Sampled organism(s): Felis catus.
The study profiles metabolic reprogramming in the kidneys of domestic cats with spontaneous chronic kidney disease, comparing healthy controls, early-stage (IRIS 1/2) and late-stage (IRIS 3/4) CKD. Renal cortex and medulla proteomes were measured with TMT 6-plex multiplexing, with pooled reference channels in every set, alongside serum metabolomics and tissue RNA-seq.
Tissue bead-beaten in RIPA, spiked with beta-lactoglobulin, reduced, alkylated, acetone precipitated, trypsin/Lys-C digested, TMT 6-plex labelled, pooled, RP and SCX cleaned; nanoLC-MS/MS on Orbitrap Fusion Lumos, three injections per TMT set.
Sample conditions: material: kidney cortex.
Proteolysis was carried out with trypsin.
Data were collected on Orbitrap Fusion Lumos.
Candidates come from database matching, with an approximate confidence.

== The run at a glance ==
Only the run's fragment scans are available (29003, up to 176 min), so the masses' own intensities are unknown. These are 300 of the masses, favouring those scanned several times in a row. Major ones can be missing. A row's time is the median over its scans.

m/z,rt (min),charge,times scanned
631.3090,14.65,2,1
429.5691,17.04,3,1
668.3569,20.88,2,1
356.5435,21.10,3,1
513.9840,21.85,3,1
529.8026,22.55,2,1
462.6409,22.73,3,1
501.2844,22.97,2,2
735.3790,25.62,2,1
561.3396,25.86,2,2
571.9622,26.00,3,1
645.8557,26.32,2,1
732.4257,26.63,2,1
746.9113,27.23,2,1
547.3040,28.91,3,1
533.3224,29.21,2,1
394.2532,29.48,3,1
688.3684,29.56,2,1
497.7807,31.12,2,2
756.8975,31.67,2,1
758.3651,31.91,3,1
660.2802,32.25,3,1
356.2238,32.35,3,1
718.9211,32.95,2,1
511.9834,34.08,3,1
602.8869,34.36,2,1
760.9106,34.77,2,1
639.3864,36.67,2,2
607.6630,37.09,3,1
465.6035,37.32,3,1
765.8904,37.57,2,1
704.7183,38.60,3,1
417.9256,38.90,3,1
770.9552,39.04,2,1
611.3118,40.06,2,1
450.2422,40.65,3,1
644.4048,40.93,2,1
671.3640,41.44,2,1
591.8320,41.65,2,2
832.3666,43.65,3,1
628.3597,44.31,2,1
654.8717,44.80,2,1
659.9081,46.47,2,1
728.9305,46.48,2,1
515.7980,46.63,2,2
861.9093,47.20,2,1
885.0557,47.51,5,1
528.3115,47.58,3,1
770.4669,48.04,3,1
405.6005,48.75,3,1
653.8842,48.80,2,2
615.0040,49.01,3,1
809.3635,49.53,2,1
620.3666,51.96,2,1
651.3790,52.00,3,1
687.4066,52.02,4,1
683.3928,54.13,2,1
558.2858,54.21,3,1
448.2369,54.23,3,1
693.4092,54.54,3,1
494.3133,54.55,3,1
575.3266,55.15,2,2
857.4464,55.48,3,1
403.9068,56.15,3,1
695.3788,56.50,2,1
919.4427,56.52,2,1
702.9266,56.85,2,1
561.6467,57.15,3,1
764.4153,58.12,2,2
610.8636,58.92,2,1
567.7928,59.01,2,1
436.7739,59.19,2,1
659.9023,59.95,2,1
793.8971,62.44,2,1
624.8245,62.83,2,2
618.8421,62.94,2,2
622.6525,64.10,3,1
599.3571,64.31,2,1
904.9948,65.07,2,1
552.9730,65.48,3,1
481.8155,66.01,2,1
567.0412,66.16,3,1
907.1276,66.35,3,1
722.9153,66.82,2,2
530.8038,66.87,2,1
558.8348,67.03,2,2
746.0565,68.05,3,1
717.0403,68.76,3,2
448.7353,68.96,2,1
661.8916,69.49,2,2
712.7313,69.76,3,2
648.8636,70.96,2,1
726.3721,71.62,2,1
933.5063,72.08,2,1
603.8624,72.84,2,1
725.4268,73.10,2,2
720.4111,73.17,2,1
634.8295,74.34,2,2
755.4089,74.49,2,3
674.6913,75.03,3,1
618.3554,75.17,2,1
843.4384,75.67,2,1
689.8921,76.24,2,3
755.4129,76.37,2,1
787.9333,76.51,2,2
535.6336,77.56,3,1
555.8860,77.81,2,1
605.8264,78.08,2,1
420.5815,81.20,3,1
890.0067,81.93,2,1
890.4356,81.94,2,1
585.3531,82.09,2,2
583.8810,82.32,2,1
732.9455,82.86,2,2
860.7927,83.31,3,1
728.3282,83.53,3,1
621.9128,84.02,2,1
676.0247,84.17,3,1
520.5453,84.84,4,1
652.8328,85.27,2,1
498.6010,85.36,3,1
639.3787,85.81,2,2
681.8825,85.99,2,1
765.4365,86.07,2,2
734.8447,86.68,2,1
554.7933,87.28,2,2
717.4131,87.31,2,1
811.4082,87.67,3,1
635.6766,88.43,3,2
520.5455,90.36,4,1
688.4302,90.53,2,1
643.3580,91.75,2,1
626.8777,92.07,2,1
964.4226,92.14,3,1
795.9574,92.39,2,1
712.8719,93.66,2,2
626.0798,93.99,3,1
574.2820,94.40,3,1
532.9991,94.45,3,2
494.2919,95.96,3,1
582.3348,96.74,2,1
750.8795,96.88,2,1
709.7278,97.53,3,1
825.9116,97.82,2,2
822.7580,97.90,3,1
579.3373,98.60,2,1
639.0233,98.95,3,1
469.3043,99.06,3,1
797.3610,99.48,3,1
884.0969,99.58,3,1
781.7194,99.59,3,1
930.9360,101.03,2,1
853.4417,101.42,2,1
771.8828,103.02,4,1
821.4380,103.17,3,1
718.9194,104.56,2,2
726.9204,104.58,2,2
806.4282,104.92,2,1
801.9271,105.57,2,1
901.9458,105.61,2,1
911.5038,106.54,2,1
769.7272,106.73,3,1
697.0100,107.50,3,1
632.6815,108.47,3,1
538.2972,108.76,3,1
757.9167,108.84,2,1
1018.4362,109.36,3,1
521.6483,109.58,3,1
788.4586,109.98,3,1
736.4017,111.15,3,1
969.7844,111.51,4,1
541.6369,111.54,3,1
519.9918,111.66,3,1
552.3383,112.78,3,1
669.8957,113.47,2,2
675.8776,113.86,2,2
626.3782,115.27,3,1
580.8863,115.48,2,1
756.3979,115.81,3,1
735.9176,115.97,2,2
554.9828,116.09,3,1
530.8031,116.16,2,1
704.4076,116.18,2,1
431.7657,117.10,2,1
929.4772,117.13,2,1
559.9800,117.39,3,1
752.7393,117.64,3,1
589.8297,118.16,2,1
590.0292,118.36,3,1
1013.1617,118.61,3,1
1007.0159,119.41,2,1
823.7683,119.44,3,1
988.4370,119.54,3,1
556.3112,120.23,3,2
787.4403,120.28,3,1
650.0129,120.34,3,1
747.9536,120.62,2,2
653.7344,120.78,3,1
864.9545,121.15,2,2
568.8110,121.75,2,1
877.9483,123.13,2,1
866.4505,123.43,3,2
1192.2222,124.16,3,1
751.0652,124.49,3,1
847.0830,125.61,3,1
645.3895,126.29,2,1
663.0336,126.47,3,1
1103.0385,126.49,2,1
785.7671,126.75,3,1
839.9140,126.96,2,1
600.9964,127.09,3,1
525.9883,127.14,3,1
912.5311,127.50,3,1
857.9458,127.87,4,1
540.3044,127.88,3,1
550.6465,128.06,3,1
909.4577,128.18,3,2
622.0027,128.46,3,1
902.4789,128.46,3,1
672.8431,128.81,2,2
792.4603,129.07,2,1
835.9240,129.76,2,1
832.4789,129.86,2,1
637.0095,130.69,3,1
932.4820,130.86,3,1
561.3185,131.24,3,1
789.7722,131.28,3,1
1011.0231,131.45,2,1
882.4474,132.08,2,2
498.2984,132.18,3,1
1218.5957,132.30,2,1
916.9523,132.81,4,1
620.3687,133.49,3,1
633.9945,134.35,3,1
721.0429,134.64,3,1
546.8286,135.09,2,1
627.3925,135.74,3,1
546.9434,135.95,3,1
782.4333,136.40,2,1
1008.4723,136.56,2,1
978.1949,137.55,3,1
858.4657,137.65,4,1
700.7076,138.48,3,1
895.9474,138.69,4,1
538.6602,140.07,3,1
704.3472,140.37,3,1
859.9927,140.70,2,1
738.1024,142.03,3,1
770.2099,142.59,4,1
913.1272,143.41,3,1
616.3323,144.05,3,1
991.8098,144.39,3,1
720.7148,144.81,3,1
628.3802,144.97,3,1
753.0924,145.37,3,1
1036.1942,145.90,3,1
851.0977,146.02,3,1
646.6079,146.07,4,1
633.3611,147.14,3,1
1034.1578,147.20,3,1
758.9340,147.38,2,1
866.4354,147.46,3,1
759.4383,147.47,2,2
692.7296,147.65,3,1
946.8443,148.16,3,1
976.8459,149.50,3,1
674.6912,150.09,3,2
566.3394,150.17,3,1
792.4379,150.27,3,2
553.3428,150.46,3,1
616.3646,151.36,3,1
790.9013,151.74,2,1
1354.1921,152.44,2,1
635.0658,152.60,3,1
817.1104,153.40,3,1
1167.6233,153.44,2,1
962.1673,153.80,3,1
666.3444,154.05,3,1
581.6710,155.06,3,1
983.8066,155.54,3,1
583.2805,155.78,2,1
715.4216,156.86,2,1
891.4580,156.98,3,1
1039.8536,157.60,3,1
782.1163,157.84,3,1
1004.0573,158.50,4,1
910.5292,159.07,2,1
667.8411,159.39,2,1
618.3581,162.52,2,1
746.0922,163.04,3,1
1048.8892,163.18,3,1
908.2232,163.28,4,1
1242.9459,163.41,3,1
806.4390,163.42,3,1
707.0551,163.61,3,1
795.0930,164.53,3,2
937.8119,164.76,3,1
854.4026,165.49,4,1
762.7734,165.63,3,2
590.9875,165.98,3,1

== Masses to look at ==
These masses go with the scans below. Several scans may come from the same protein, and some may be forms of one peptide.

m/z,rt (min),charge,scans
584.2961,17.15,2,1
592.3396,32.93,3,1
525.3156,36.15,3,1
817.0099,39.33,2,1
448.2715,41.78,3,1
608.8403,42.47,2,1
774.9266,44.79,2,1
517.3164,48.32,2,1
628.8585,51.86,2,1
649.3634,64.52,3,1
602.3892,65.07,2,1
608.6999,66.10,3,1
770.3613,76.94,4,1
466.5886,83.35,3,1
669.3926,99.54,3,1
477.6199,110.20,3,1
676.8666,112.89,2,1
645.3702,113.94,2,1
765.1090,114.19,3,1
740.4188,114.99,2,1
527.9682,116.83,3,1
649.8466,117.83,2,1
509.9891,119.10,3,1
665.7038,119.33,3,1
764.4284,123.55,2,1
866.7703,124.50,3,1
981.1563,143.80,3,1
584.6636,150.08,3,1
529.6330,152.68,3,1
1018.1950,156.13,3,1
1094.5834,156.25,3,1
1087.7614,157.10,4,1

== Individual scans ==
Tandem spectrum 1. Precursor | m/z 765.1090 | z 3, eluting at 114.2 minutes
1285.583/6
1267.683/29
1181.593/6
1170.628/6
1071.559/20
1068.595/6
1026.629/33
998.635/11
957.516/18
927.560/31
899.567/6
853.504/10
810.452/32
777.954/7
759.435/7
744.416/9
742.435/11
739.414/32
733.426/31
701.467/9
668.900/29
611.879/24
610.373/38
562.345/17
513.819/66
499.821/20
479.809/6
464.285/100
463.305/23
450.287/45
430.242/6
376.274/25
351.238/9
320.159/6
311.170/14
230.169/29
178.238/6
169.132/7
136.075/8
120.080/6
Putative peptide: (+229.16)-K(+229.16)NPEVPVNFAEFSK(+229.16)
Confidence in the match: firm
From: HMG box domain-containing protein (HMGB3, A0ABI7VTJ9)
Annotation: 464.285 (b4++), 513.819 (b5++), 610.373 (y3), 1026.629 (b5), 810.452 (y5), 739.414 (y4), 733.426 (b9-H2O++), 927.560 (b4), 230.169 (intact tag), 1267.683 (y9), 668.900 (b8++), 376.274 (y1), 611.879 (b7++), 463.305 (y2), 1071.559 (y7), 957.516 (y6), 562.345 (b6++), 311.170 (PVN internal), 998.635 (a5), 742.435 (b9++), 351.238 (b2++), 701.467 (b2), 777.954 (b10++), 759.435 (precursor-NH3+++), 120.080 (immonium F), 1170.628 (y8), 899.567 (a4)

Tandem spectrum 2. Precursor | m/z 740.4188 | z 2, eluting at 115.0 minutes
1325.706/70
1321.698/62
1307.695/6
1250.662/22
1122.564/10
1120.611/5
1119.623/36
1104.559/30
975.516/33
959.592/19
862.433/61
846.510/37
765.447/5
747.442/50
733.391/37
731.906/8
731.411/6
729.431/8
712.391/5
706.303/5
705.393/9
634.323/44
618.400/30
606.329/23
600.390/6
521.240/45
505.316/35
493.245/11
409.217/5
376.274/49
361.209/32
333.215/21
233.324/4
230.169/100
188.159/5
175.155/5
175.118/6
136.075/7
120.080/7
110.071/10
Putative peptide: (+229.16)-MLDIC(+57.02)LEK(+229.16)
Confidence in the match: tentative
From: PR domain zinc finger protein 1 (PRDM1, A0ABI7VVX6), if the peptide is right
Annotation: 230.169 (intact tag), 862.433 (b5), 376.274 (y1), 1119.623 (y7), 505.316 (y2), 975.516 (b6), 361.209 (b1), 618.400 (y3), 1104.559 (b7), 333.215 (a1), 731.906 (precursor-NH3++), 600.390 (y3-H2O), 731.411 (precursor-H2O++)

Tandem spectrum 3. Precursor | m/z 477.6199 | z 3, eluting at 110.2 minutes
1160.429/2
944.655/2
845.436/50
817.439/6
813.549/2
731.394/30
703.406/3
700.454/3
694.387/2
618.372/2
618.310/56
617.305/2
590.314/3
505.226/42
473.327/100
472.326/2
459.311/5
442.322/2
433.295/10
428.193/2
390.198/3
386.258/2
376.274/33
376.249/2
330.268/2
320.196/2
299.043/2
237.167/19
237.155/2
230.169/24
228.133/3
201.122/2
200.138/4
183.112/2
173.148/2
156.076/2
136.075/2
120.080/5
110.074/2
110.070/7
Putative peptide: (+229.16)-C(+57.02)DLINIPK(+229.16)
Confidence in the match: firm
From: Coronin (A0ABI8A3Z4)
Annotation: 473.327 (y2), 618.310 (b3), 845.436 (b5), 505.226 (b2), 376.274 (y1), 731.394 (b4), 230.169 (intact tag), 237.167 (y2++), 817.439 (a5), 200.138 (IN-CO internal), 590.314 (a3), 390.198 (b1), 700.454 (y4), 228.133 (IN internal)

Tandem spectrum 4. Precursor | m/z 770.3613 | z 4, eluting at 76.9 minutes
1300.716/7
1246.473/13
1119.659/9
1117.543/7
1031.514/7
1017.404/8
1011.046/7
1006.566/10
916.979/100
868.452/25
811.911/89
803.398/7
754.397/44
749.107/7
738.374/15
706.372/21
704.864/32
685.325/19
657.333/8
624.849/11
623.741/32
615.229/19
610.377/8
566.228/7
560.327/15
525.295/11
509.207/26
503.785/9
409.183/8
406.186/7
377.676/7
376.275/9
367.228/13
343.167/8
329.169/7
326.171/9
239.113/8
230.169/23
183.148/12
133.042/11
Putative peptide: (+229.16)-HTGC(+57.02)C(+57.02)GDNDPIDVC(+57.02)EIGSK(+229.16)VC(+57.02)AR
Confidence in the match: firm
From: inorganic diphosphatase (PPA1, A0ABI7YW96)
Annotation: 916.979 (y14++), 811.911 (y12++), 754.397 (y11++), 623.741 (b9++), 704.864 (y10++), 509.207 (b7++), 868.452 (y13++), 230.169 (intact tag), 685.325 (b4), 615.229 (b9-NH3++), 560.327 (y8++), 1246.473 (b9), 367.228 (b1), 525.295 (b3), 133.042 (immonium C(cam)), 624.849 (y9++), 1006.566 (y7), 503.785 (y7++), 326.171 (DPI internal), 343.167 (b4++), 1017.404 (b7), 657.333 (a4), 566.228 (b8++), 406.186 (y3), 803.398 (y12-NH3++), 1031.514 (y16++), 1117.543 (y18++)

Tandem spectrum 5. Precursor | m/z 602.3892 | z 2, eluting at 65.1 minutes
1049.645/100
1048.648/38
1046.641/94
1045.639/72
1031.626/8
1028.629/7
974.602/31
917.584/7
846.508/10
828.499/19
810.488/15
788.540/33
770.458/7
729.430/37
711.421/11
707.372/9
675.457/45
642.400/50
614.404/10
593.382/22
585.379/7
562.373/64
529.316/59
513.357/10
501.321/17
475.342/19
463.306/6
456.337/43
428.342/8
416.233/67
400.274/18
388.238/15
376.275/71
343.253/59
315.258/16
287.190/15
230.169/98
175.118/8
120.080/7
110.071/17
Putative peptide: (+229.16)-GEIISVK(+229.16)
Confidence in the match: firm
From: inorganic diphosphatase (PPA1, A0ABI7YW96)
Annotation: 230.169 (intact tag), 376.275 (y1), 416.233 (b2), 562.373 (y3), 529.316 (b3), 642.400 (b4), 675.457 (y4), 729.430 (b5), 788.540 (y5), 593.382 (precursor-H2O++), 475.342 (y2), 828.499 (b6), 501.321 (a3), 287.190 (b1), 388.238 (a2), 810.488 (b6-H2O), 711.421 (b5-H2O), 614.404 (a4), 917.584 (y6)

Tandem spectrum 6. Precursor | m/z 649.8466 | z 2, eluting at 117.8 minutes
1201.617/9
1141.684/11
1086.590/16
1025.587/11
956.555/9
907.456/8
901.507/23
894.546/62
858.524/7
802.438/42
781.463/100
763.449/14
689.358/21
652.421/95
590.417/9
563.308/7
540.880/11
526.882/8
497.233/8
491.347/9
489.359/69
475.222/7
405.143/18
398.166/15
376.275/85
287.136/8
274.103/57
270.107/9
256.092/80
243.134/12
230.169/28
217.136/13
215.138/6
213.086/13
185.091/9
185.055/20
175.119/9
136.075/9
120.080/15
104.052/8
Putative peptide: DSAMLEYLK(+229.16)
Confidence in the match: firm
From: FERM domain-containing protein (EZR, A0ABI7YAT5)
Annotation: 781.463 (y4), 652.421 (y3), 376.275 (y1), 256.092 (b3-H2O), 489.359 (y2), 894.546 (y5), 274.103 (b3), 230.169 (intact tag), 185.055 (b2-H2O), 405.143 (b4), 763.449 (y4-H2O), 243.134 (LE internal), 1025.587 (y6), 136.075 (immonium Y), 104.052 (immonium M), 215.138 (LE-CO internal)

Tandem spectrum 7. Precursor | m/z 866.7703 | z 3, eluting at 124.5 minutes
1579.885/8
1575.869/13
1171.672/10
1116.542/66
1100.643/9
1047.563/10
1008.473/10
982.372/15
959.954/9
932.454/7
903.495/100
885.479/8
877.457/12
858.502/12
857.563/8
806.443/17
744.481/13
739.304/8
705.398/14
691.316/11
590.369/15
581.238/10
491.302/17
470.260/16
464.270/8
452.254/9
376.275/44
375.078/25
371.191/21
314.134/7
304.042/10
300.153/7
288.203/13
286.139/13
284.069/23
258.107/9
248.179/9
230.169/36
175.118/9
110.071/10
Putative peptide: AIVDALPPPC(+57.02)ESAC(+57.02)TIPTDVDK(+229.16)
Confidence in the match: good
From: inorganic diphosphatase (PPA1, A0ABI7YW96)
Annotation: 903.495 (y6), 376.275 (y1), 230.169 (intact tag), 491.302 (y2), 806.443 (y5), 470.260 (b5), 590.369 (y3), 705.398 (y4), 286.139 (VDA internal), 1008.473 (y16++), 581.238 (PPPC(+57.02)E internal), 959.954 (y15++), 452.254 (y6++), 885.479 (y6-H2O), 314.134 (PTD internal), 300.153 (DAL internal)

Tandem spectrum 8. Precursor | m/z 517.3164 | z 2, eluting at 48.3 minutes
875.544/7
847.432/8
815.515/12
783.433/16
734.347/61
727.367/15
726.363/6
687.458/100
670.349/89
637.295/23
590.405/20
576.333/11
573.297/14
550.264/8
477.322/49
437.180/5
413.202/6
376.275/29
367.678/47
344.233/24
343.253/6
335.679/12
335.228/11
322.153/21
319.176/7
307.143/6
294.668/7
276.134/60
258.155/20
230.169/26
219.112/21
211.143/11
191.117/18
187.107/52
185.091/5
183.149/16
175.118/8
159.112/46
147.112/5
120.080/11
Putative peptide: AFGAPLTK(+229.16)
Confidence in the match: firm
From: short-chain acyl-CoA dehydrogenase (ACADS, A0ABI7YVR7)
Annotation: 687.458 (y4), 276.134 (b3), 477.322 (y2), 376.275 (y1), 230.169 (intact tag), 344.233 (y4++), 219.112 (b2), 590.405 (y3), 191.117 (a2), 815.515 (y6), 120.080 (immonium F), 335.228 (y4-H2O++)

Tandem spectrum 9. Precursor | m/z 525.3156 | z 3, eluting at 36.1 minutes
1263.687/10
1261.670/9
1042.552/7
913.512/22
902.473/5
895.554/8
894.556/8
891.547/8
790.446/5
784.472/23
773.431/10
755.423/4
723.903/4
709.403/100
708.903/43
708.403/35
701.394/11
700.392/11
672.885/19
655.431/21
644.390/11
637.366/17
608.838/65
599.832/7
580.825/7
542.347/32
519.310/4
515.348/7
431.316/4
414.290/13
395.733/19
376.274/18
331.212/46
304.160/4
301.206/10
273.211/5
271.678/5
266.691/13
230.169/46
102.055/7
Putative peptide: (+229.16)-ALQLEEERK(+229.16)
Confidence in the match: firm
From: FERM domain-containing protein (EZR, A0ABI7YAT5)
Annotation: 230.169 (intact tag), 331.212 (y3++), 542.347 (b3), 784.472 (b5), 913.512 (b6), 655.431 (b4), 395.733 (y4++), 376.274 (y1), 637.366 (y8++), 266.691 (y2++), 414.290 (b2), 644.390 (y3-NH3), 301.206 (b1), 773.431 (y4-NH3), 1042.552 (b7), 580.825 (y7++), 102.055 (immonium E), 599.832 (b8++), 515.348 (y2-NH3), 902.473 (y5-NH3), 273.211 (a1), 519.310 (precursor-H2O+++)

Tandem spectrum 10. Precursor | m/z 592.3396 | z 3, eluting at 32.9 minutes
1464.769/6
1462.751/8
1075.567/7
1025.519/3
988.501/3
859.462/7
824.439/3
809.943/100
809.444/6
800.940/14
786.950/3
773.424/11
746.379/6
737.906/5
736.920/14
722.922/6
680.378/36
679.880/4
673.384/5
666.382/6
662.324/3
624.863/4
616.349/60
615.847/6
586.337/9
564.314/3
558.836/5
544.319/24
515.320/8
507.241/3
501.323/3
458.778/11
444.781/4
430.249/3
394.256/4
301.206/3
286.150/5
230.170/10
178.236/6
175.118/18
Putative peptide: (+229.16)-AEK(+229.16)ELSDQIQR
Confidence in the match: firm
From: FERM domain-containing protein (EZR, A0ABI7YAT5)
Annotation: 616.349 (b7++), 680.378 (b8++), 544.319 (y4), 175.118 (y1), 736.920 (b9++), 458.778 (b4++), 230.170 (intact tag), 586.337 (precursor-H2O+++), 515.320 (b5++), 859.462 (y7), 746.379 (y6), 673.384 (y9++), 286.150 (y2-NH3), 737.906 (y10++), 558.836 (b6++), 394.256 (b3++), 988.501 (y8), 301.206 (b1), 430.249 (b2)

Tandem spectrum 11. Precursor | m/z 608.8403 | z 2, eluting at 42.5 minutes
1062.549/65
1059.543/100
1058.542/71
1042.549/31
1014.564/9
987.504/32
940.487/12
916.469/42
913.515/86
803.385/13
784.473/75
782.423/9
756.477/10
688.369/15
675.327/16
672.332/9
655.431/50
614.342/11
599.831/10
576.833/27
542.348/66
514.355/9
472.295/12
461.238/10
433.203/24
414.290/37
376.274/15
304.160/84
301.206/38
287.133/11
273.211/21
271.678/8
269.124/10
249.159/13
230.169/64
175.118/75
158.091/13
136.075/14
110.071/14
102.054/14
Relative to scan 9, this peptide measures about 357.26 Da lighter. Shared peaks include scan 9's b1, b2, b3, b4, b5, b6 and b7.
Putative peptide: (+229.16)-ALQLEEER
Confidence in the match: firm
From: FERM domain-containing protein (EZR, A0ABI7YAT5)
Annotation: 913.515 (b6), 304.160 (y2), 175.118 (y1), 784.473 (b5), 542.348 (b3), 230.169 (intact tag), 655.431 (b4), 916.469 (y7), 301.206 (b1), 414.290 (b2), 1042.549 (b7), 433.203 (y3), 273.211 (a1), 675.327 (y5), 102.054 (immonium E), 803.385 (y6), 158.091 (y1-NH3), 287.133 (y2-NH3), 756.477 (a5), 599.831 (precursor-H2O++), 1014.564 (a7), 514.355 (a3)

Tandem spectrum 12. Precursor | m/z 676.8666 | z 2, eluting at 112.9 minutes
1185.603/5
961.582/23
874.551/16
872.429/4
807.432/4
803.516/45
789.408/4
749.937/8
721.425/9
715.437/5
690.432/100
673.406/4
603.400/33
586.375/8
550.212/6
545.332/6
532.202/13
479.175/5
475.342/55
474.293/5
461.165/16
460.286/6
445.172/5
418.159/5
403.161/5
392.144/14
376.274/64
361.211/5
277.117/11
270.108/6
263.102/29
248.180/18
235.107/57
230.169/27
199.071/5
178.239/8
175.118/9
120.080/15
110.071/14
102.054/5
Putative peptide: DFESALSQVK(+229.16)
Confidence in the match: firm
From: Enoyl-CoA delta isomerase 2 (ECI2, A0ABI8A2R4)
Annotation: 690.432 (y4), 376.274 (y1), 235.107 (a2), 475.342 (y2), 803.516 (y5), 603.400 (y3), 263.102 (b2), 230.169 (intact tag), 961.582 (y7), 461.165 (b4-H2O), 874.551 (y6), 120.080 (immonium F), 392.144 (b3), 532.202 (b5-H2O), 277.117 (FE internal), 586.375 (y3-NH3), 550.212 (b5), 479.175 (b4), 102.054 (immonium E), 673.406 (y4-NH3)

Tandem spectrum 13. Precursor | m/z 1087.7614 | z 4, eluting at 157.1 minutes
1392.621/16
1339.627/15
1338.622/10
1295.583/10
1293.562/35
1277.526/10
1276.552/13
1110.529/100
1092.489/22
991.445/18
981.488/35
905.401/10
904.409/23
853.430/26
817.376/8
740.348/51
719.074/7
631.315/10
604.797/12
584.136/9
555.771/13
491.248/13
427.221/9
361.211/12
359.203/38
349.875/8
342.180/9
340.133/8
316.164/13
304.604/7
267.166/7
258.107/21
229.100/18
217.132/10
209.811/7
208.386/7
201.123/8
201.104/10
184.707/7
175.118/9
Putative peptide: (+229.16)-MYTDIQEPMLSAAQEQFGGNPFASLVSNTSSGEGSQPSR
Confidence in the match: good
From: Ubiquilin 1 (UBQLN1, A0ABI7WJ52)
Annotation: 1110.529 (b7), 740.348 (b4), 359.203 (y3), 981.488 (b6), 1293.562 (y13), 853.430 (b5), 904.409 (y9), 1092.489 (y11), 258.107 (QE internal), 991.445 (y10), 229.100 (PM internal), 1392.621 (y14), 1339.627 (b9 isotope), 316.164 (y6++), 361.211 (b1), 1338.622 (b9), 631.315 (y6), 201.104 (PM-CO internal), 175.118 (y1), 342.180 (y3-NH3), 817.376 (y8), 201.123 (LS internal)

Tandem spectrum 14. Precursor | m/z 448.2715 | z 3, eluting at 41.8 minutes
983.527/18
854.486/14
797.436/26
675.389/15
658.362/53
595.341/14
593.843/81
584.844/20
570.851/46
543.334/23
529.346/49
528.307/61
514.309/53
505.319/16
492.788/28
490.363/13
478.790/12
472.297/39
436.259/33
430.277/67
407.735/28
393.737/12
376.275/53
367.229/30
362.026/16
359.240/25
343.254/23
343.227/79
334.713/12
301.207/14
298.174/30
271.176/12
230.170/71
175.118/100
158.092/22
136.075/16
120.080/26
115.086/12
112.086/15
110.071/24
Putative peptide: (+229.16)-LEADRVAALR
Confidence in the match: firm
From: FERM domain-containing protein (EZR, A0ABI7YAT5)
Annotation: 175.118 (y1), 343.227 (y6++), 230.170 (intact tag), 430.277 (y4), 528.307 (b8++), 658.362 (b4), 529.346 (y5), 472.297 (b2), 436.259 (y8++), 407.735 (b5++), 492.788 (b7++), 797.436 (b5-NH3), 359.240 (y3), 343.254 (b1), 543.334 (b3), 158.092 (y1-NH3), 584.844 (b9++), 983.527 (y9-NH3), 112.086 (immonium R-NH3), 854.486 (y8-NH3), 334.713 (y6-NH3++), 271.176 (y2-NH3)

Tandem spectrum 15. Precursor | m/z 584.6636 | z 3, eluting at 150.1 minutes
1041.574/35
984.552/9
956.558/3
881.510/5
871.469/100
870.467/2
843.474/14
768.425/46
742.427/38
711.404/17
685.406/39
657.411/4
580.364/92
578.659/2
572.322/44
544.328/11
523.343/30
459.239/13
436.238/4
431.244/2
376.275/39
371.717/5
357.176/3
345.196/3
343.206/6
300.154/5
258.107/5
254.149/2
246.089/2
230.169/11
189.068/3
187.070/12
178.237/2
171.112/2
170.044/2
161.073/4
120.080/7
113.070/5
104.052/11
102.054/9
Putative peptide: (+229.16)-DNLLGELGMGFK(+229.16)
Confidence in the match: firm
From: short-chain acyl-CoA dehydrogenase (ACADS, A0ABI7YVR7)
Annotation: 871.469 (b6), 580.364 (y3), 768.425 (y5), 572.322 (b3), 376.275 (y1), 685.406 (b4), 742.427 (b5), 1041.574 (b8), 523.343 (y2), 711.404 (y4), 843.474 (a6), 459.239 (b2), 187.070 (GE internal), 104.052 (immonium M), 230.169 (intact tag), 544.328 (a3), 102.054 (immonium E), 984.552 (b7), 120.080 (immonium F), 300.154 (LGE internal), 881.510 (y6), 161.073 (GM-CO internal), 657.411 (a4), 189.068 (GM internal), 345.196 (b1), 357.176 (GELG internal), 956.558 (a7), 171.112 (LG internal), 246.089 (GMG internal), 431.244 (a2), 578.659 (precursor-H2O+++)

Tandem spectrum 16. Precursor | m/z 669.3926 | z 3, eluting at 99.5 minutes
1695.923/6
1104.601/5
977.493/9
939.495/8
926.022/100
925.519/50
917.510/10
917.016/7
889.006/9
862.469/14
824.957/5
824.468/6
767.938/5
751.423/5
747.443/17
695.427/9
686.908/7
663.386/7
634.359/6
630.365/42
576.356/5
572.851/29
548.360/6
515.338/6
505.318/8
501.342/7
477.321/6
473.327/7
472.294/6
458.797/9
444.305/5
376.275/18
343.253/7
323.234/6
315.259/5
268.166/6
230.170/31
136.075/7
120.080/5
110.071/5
Putative peptide: (+229.16)-LEK(+229.16)SIDDLEEK(+229.16)
Confidence in the match: firm
From: Tropomyosin 1 (TPM1, A0ABI7YX75)
Annotation: 630.365 (b7++), 230.170 (intact tag), 572.851 (b6++), 376.275 (y1), 747.443 (y4), 862.469 (y5), 977.493 (y6), 458.797 (b4++), 505.318 (y2), 686.908 (b8++), 663.386 (precursor-H2O+++), 343.253 (b1), 472.294 (b2), 634.359 (y3), 515.338 (b5++), 751.423 (b9++), 315.259 (a1), 444.305 (a2), 767.938 (y9++)

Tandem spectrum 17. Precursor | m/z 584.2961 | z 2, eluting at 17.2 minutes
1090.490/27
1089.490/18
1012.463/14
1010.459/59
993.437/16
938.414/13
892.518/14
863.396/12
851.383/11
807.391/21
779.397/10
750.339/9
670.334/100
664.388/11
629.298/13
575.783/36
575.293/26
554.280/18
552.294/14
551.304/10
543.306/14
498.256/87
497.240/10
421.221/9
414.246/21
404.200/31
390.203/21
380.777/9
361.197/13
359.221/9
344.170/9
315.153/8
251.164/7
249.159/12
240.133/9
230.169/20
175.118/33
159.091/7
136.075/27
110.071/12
Putative peptide: (+229.16)-STHDHWR
Confidence in the match: firm
From: inorganic diphosphatase (PPA1, A0ABI7YW96)
Annotation: 670.334 (b4), 498.256 (y3), 575.783 (precursor-NH3++), 175.118 (y1), 404.200 (b5++), 575.293 (precursor-H2O++), 807.391 (b5), 230.169 (intact tag), 361.197 (y2), 110.071 (immonium H), 851.383 (y6), 779.397 (a5), 497.240 (b6++), 344.170 (y2-NH3), 750.339 (y5), 159.091 (immonium W)

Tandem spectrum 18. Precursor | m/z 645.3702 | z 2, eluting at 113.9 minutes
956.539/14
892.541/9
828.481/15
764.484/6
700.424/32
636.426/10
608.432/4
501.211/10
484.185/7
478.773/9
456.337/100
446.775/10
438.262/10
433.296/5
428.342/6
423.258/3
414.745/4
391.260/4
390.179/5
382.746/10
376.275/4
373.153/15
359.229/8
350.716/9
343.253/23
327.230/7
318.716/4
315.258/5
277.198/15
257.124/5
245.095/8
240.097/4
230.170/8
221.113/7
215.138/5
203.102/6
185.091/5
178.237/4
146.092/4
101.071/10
Putative peptide: (+229.16)-LIPM(+15.99)QQITT
Confidence in the match: firm
From: Succinyl-CoA:3-ketoacid-coenzyme A transferase (OXCT1, A0ABI7Z214)
Annotation: 456.337 (b2), 700.424 (b4), 343.253 (b1), 828.481 (b5), 373.153 (PM(+15.99)Q internal), 956.539 (b6), 636.426 (b4-CH4SO), 501.211 (PM(+15.99)QQ internal), 101.071 (immonium Q), 892.541 (b6-CH4SO), 245.095 (PM(+15.99) internal), 230.170 (intact tag), 221.113 (y2), 764.484 (b5-CH4SO), 428.342 (a2), 203.102 (y2-H2O), 315.258 (a1), 257.124 (QQ internal), 215.138 (IT internal)

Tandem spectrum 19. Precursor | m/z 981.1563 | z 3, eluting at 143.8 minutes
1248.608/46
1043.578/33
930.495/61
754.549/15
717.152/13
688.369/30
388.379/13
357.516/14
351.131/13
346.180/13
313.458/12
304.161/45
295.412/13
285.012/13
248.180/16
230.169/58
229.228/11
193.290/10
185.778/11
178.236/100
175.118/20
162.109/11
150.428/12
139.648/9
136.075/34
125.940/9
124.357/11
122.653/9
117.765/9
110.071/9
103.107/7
Putative peptide: (+229.16)-TDIELEIYGMEGIPEK(+229.16)DMDER
Confidence in the match: good
From: Zinc finger protein 207 (ZNF207, A0ABI7XXA5)
Annotation: 930.495 (b6), 230.169 (intact tag), 1248.608 (y8), 304.161 (y2), 136.075 (immonium Y), 1043.578 (b7), 688.369 (b4), 175.118 (y1)

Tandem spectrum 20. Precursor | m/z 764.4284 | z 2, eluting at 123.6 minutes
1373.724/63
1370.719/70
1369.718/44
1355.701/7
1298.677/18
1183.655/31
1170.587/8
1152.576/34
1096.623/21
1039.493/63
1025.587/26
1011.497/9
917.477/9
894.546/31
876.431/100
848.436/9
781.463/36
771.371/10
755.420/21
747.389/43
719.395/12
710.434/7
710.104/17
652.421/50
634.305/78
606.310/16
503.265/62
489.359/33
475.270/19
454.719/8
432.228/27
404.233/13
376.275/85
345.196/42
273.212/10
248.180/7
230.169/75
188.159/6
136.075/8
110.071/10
Relative to scan 6, this peptide measures about 229.16 Da heavier. Recurring here: that scan's y1, y2, y3, y4, y5 and y6. Shifted by that mass: scan 6's b3 to 503.265, b4 to 634.305.
Putative peptide: (+229.16)-DSAMLEYLK(+229.16)
Confidence in the match: firm
From: FERM domain-containing protein (EZR, A0ABI7YAT5)
Annotation: 876.431 (b6), 376.275 (y1), 634.305 (b4), 230.169 (intact tag), 1039.493 (b7), 503.265 (b3), 652.421 (y3), 747.389 (b5), 345.196 (b1), 781.463 (y4), 1152.576 (b8), 489.359 (y2), 894.546 (y5), 1183.655 (y8), 432.228 (b2), 1025.587 (y6), 755.420 (precursor-H2O++), 1096.623 (y7), 475.270 (a3), 606.310 (a4), 404.233 (a2), 719.395 (a5), 1011.497 (a7), 848.436 (a6), 136.075 (immonium Y)

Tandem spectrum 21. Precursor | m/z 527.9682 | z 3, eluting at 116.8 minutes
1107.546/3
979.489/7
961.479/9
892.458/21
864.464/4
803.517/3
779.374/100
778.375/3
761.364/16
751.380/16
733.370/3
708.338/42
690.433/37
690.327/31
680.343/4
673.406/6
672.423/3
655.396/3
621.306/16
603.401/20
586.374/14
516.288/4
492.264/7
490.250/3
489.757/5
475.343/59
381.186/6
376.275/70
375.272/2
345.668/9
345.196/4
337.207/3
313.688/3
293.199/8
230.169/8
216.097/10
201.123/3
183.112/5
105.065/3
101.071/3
Relative to scan 12, this peptide measures about 229.16 Da heavier. Shared peaks include that scan's y1, y2, y3, y4 and y5. Moved by the same mass: that scan's b2 to 492.264, b3 to 621.306, b4 to 708.338, b5 to 779.374.
Putative peptide: (+229.16)-DFESALSQVK(+229.16)
Confidence in the match: firm
From: Enoyl-CoA delta isomerase 2 (ECI2, A0ABI8A2R4)
Annotation: 779.374 (b5), 376.275 (y1), 475.343 (y2), 708.338 (b4), 690.433 (y4), 690.327 (b4-H2O), 892.458 (b6), 603.401 (y3), 621.306 (b3), 751.380 (a5), 761.364 (b5-H2O), 586.374 (y3-NH3), 216.097 (SQ internal), 961.479 (b7-H2O), 230.169 (intact tag), 492.264 (b2), 979.489 (b7), 673.406 (y4-NH3), 183.112 (LS-H2O internal), 680.343 (a4), 864.464 (a6), 345.196 (b1), 337.207 (y4-NH3++), 672.423 (y4-H2O), 803.517 (y5), 101.071 (immonium Q), 1107.546 (b8), 201.123 (LS internal)

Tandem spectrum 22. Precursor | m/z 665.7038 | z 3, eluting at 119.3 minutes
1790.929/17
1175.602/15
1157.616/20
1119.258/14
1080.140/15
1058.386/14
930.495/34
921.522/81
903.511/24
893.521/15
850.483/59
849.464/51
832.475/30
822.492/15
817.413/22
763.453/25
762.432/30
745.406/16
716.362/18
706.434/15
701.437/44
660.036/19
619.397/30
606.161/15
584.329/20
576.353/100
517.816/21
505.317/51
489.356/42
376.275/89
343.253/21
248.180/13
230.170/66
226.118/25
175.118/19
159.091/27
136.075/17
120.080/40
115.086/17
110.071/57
Putative peptide: (+229.16)-IYISGSAPQSWAEK(+229.16)
Confidence in the match: firm
From: SMB domain-containing protein (VTN, A0ABI8A335)
Annotation: 576.353 (y3), 376.275 (y1), 921.522 (b7), 230.170 (intact tag), 850.483 (b6), 849.464 (y5), 505.317 (y2), 832.475 (b6-H2O), 762.432 (y4), 619.397 (b3), 159.091 (immonium W), 763.453 (b5), 226.118 (PQ internal), 903.511 (b7-H2O), 343.253 (b1), 136.075 (immonium Y), 893.521 (a7), 822.492 (a6), 706.434 (b4)

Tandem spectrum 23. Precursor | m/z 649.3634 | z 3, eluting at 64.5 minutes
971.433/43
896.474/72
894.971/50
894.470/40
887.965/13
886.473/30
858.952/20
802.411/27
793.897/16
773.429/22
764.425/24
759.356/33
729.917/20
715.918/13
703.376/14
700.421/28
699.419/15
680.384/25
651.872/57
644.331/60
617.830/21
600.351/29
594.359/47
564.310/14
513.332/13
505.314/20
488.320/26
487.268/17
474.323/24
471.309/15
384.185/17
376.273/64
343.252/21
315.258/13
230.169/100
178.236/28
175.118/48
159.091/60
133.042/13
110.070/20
Putative peptide: (+229.16)-IQFK(+229.16)PDDGVSPER
Confidence in the match: firm
From: K Homology domain-containing protein (FUBP3, A0ABI8APQ5)
Annotation: 230.169 (intact tag), 644.331 (y6), 651.872 (b7++), 175.118 (y1), 594.359 (b6++), 971.433 (y9), 759.356 (y7), 886.473 (b12++), 802.411 (y12++), 488.320 (b4++), 680.384 (b8++), 764.425 (b10-H2O++), 773.429 (b10++), 343.252 (b1), 729.917 (b9++), 384.185 (y3-NH3), 793.897 (y12-NH3++), 471.309 (b2), 315.258 (a1)

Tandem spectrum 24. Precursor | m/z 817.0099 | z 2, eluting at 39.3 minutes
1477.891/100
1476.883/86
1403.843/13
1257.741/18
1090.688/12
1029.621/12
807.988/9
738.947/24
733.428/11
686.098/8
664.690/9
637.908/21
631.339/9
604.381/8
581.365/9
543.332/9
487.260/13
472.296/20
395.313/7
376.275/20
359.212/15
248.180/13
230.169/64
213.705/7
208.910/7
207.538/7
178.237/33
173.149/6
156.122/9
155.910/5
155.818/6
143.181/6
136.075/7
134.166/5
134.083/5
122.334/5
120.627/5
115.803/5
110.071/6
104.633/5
Putative peptide: (+229.16)-ELAK(+229.16)EVEK(+229.16)
Confidence in the match: firm
From: 3-hydroxyisobutyrate dehydrogenase (HIBADH, A0ABI7XB76)
Annotation: 230.169 (intact tag), 637.908 (y7++), 376.275 (y1), 472.296 (b2), 1257.741 (b7), 359.212 (b1), 1090.688 (y5), 733.428 (y4), 581.365 (y6++), 543.332 (b3), 604.381 (y3)

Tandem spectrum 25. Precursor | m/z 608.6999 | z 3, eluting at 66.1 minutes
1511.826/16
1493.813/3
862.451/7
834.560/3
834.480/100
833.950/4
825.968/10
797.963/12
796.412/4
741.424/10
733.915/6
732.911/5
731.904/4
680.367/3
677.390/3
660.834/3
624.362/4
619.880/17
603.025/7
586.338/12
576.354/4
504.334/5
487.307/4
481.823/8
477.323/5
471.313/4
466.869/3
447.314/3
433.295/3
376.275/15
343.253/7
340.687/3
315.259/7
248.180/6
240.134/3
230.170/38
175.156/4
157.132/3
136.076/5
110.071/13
Putative peptide: (+229.16)-LQDFEQK(+229.16)TK(+229.16)
Confidence in the match: firm
From: FERM domain-containing protein (EZR, A0ABI7YAT5)
Annotation: 230.170 (intact tag), 619.880 (y6++), 376.275 (y1), 586.338 (b3), 741.424 (y8++), 481.823 (y4++), 862.451 (b5), 343.253 (b1), 603.025 (precursor-NH3+++), 315.259 (a1), 732.911 (y8-NH3++), 477.323 (y2), 471.313 (b2), 677.390 (y7++)

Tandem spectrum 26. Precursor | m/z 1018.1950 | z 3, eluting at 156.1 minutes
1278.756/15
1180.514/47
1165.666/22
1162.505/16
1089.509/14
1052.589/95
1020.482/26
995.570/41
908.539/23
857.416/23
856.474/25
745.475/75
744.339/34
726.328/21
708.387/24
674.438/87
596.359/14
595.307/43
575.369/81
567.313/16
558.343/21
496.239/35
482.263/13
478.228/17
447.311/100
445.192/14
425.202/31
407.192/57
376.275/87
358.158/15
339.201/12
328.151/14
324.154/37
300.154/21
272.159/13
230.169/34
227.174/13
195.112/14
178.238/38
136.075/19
Putative peptide: EGILSDEIYC(+57.02)PPETAVLLGSYAVQAK(+229.16)
Confidence in the match: firm
From: FERM domain-containing protein (EZR, A0ABI7YAT5)
Annotation: 447.311 (y2), 1052.589 (y8), 376.275 (y1), 674.438 (y4), 575.369 (y3), 745.475 (y5), 1180.514 (b10), 595.307 (PPETAV internal), 995.570 (y7), 324.154 (PPE internal), 496.239 (PPETA internal), 744.339 (b7), 230.169 (intact tag), 425.202 (PPET internal), 1020.482 (b9), 908.539 (y6), 857.416 (b8), 1165.666 (y9), 726.328 (b7-H2O), 558.343 (y3-NH3), 300.154 (b3), 136.075 (immonium Y), 1162.505 (b10-H2O), 358.158 (DEI internal), 1278.756 (y10), 445.192 (LSDE internal), 328.151 (PET internal), 195.112 (PP internal), 272.159 (a3), 482.263 (b5-H2O), 227.174 (IL internal)

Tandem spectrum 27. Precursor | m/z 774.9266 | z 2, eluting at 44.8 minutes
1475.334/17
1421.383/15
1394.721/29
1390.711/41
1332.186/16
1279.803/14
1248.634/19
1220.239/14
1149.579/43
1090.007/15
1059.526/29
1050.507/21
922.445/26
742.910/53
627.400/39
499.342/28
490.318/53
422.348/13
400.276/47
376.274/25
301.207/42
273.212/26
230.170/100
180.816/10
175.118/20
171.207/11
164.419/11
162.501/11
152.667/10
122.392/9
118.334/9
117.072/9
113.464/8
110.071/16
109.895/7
Putative peptide: (+229.16)-AVVQMEGDNK(+229.16)
Confidence in the match: firm
From: Fatty acid-binding protein, liver (FABP1, A0ABI7W3B5)
Annotation: 230.170 (intact tag), 490.318 (y2), 400.276 (b2), 1149.579 (y8), 301.207 (b1), 627.400 (b4), 1059.526 (b8), 499.342 (b3), 922.445 (y6), 273.212 (a1), 376.274 (y1), 1050.507 (y7), 1248.634 (y9)

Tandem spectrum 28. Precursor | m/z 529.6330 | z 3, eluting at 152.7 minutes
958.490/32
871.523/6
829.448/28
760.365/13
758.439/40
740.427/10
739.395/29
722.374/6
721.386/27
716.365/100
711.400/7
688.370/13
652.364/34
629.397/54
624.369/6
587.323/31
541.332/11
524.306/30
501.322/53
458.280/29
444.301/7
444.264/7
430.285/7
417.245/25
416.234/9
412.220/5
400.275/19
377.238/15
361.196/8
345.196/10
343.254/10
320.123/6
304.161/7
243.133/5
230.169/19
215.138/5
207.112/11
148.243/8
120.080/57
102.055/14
Putative peptide: (+229.16)-DLEELEVILRE
Confidence in the match: firm
From: Regulator of microtubule dynamics protein 3 (RMDN3, A0ABI7XJ25)
Annotation: 716.365 (b4), 629.397 (y5), 758.439 (y6), 958.490 (b6), 587.323 (b3), 458.280 (b2), 829.448 (b5), 417.245 (y3), 230.169 (intact tag), 102.055 (immonium E), 688.370 (a4), 740.427 (y6-H2O), 345.196 (b1), 430.285 (a2), 304.161 (y2), 871.523 (y7), 243.133 (LE internal), 215.138 (LE-CO internal)

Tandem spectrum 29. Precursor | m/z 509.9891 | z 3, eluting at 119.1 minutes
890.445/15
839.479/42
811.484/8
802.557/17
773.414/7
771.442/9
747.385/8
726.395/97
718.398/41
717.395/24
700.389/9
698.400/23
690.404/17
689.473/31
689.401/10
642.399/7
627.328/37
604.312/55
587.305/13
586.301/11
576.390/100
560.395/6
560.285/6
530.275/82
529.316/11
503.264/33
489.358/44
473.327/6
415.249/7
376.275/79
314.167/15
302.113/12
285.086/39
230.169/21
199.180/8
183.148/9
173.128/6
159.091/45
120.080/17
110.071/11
Putative peptide: (+229.16)-NADPVLISLK(+229.16)
Confidence in the match: firm
From: Coronin (A0ABI8A3Z4)
Annotation: 576.390 (y3), 726.395 (b5), 530.275 (b3), 376.275 (y1), 489.358 (y2), 839.479 (b6), 627.328 (b4), 689.473 (y4), 698.400 (a5), 230.169 (intact tag), 802.557 (y5), 811.484 (a6), 415.249 (b2)

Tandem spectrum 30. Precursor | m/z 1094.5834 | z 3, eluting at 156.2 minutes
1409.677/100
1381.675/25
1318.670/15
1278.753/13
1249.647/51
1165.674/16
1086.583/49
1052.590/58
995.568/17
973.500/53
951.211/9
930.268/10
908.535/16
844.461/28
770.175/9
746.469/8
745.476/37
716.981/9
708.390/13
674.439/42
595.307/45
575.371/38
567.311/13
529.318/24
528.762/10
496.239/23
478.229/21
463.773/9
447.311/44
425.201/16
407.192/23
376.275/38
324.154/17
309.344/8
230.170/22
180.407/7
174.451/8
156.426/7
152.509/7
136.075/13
Relative to scan 26, this peptide measures about 229.17 Da heavier. Recurring here: that scan's y3, y4, y5, y6, y7, y8, y9 and y10. Shifted by that mass: that scan's b3 to 529.318, b7 to 973.500, b8 to 1086.583, b9 to 1249.647, b10 to 1409.677.
Putative peptide: (+229.16)-EGILSDEIYC(+57.02)PPETAVLLGSYAVQAK(+229.16)
Confidence in the match: firm
From: FERM domain-containing protein (EZR, A0ABI7YAT5)
Annotation: 1409.677 (b10), 1052.590 (y8), 973.500 (b7), 1249.647 (b9), 1086.583 (b8), 595.307 (PPETAV internal), 447.311 (y2), 674.439 (y4), 575.371 (y3), 376.275 (y1), 745.476 (y5), 844.461 (b6), 1381.675 (a10), 529.318 (b3), 496.239 (PPETA internal), 230.170 (intact tag), 324.154 (PPE internal), 995.568 (y7), 425.201 (PPET internal), 908.535 (y6), 1165.674 (y9), 1278.753 (y10), 136.075 (immonium Y)

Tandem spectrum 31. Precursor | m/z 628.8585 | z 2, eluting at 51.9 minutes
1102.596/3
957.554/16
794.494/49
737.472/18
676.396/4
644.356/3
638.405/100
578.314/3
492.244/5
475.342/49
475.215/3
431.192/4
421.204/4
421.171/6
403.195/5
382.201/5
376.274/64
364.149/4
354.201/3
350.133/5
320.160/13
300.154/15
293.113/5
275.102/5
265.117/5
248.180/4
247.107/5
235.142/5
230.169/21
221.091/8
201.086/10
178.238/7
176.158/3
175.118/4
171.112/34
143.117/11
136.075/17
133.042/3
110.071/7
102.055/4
Putative peptide: not identified

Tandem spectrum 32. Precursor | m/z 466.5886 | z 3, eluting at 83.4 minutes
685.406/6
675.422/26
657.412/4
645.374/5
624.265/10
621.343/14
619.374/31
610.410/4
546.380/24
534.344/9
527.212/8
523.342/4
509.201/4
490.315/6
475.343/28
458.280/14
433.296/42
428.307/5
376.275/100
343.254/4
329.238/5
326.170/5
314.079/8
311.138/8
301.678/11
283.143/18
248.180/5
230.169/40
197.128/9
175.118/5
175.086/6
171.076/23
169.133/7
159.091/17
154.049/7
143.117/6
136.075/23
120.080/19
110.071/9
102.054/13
Putative peptide: FYTDPVEAVK(+229.16)
Confidence in the match: firm
From: Succinyl-CoA:3-ketoacid-coenzyme A transferase (OXCT1, A0ABI7Z214)
Annotation: 376.275 (y1), 230.169 (intact tag), 475.343 (y2), 675.422 (y4), 546.380 (y3), 136.075 (immonium Y), 120.080 (immonium F), 283.143 (a2), 102.054 (immonium E), 624.265 (b5), 197.128 (PV internal), 311.138 (b2), 527.212 (b4), 169.133 (PV-CO internal), 326.170 (PVE internal), 509.201 (b4-H2O), 657.412 (y4-H2O)

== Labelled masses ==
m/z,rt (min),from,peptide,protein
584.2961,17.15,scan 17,(+229.16)-STHDHWR,PPA1
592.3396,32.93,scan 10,(+229.16)-AEK(+229.16)ELSDQIQR,EZR
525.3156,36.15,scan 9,(+229.16)-ALQLEEERK(+229.16),EZR
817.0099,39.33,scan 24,(+229.16)-ELAK(+229.16)EVEK(+229.16),HIBADH
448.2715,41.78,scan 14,(+229.16)-LEADRVAALR,EZR
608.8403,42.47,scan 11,(+229.16)-ALQLEEER,EZR
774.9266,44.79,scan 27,(+229.16)-AVVQMEGDNK(+229.16),FABP1
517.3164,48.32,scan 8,AFGAPLTK(+229.16),ACADS
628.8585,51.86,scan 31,unlabelled,-
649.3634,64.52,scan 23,(+229.16)-IQFK(+229.16)PDDGVSPER,FUBP3
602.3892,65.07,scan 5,(+229.16)-GEIISVK(+229.16),PPA1
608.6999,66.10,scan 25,(+229.16)-LQDFEQK(+229.16)TK(+229.16),EZR
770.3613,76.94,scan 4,(+229.16)-HTGC(+57.02)C(+57.02)GDNDPIDVC(+57.02)EIGSK(+229.16)VC(+57.02)AR,PPA1
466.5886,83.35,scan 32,FYTDPVEAVK(+229.16),OXCT1
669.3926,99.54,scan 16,(+229.16)-LEK(+229.16)SIDDLEEK(+229.16),TPM1
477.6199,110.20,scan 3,(+229.16)-C(+57.02)DLINIPK(+229.16),Coronin (A0ABI8A3Z4)
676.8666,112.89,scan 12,DFESALSQVK(+229.16),ECI2
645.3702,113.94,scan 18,(+229.16)-LIPM(+15.99)QQITT,OXCT1
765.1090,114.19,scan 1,(+229.16)-K(+229.16)NPEVPVNFAEFSK(+229.16),HMGB3
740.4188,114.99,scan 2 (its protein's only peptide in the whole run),(+229.16)-MLDIC(+57.02)LEK(+229.16) (uncertain),"PRDM1, if the peptide is right (rests on one peptide)"
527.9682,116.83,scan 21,(+229.16)-DFESALSQVK(+229.16),ECI2
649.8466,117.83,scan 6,DSAMLEYLK(+229.16),EZR
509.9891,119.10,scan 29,(+229.16)-NADPVLISLK(+229.16),Coronin (A0ABI8A3Z4)
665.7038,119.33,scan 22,(+229.16)-IYISGSAPQSWAEK(+229.16),VTN
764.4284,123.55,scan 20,(+229.16)-DSAMLEYLK(+229.16),EZR
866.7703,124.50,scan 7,AIVDALPPPC(+57.02)ESAC(+57.02)TIPTDVDK(+229.16),PPA1
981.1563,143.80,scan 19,(+229.16)-TDIELEIYGMEGIPEK(+229.16)DMDER,ZNF207
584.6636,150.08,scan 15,(+229.16)-DNLLGELGMGFK(+229.16),ACADS
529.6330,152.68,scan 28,(+229.16)-DLEELEVILRE,RMDN3
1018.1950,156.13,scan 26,EGILSDEIYC(+57.02)PPETAVLLGSYAVQAK(+229.16),EZR
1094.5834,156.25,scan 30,(+229.16)-EGILSDEIYC(+57.02)PPETAVLLGSYAVQAK(+229.16),EZR
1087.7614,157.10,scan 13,(+229.16)-MYTDIQEPMLSAAQEQFGGNPFASLVSNTSSGEGSQPSR,UBQLN1

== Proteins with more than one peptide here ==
- Scans 3 and 29: 2 peptides of Coronin (A0ABI8A3Z4). These scans cover residues 503-512 and 541-548 of its 595 residues.
- Scans 4, 5, 7 and 17: 4 peptides of inorganic diphosphatase (PPA1, A0ABI7YW96). These scans cover residues 110-139, 222-228 and 261-282 of its 289 residues.
- Scans 6, 9, 10, 11, 14, 20, 25, 26 and 30: 7 peptides of FERM domain-containing protein (EZR, A0ABI7YAT5). These scans cover residues 108-133, 185-193, 351-359, 361-380 and 389-398 of its 586 residues.
- Scans 8 and 15: 2 peptides of short-chain acyl-CoA dehydrogenase (ACADS, A0ABI7YVR7). These scans cover residues 251-262 and 299-306 of its 412 residues.
- Scans 18 and 32: 2 peptides of Succinyl-CoA:3-ketoacid-coenzyme A transferase (OXCT1, A0ABI7Z214). These scans cover residues 42-51 and 512-520 of its 520 residues.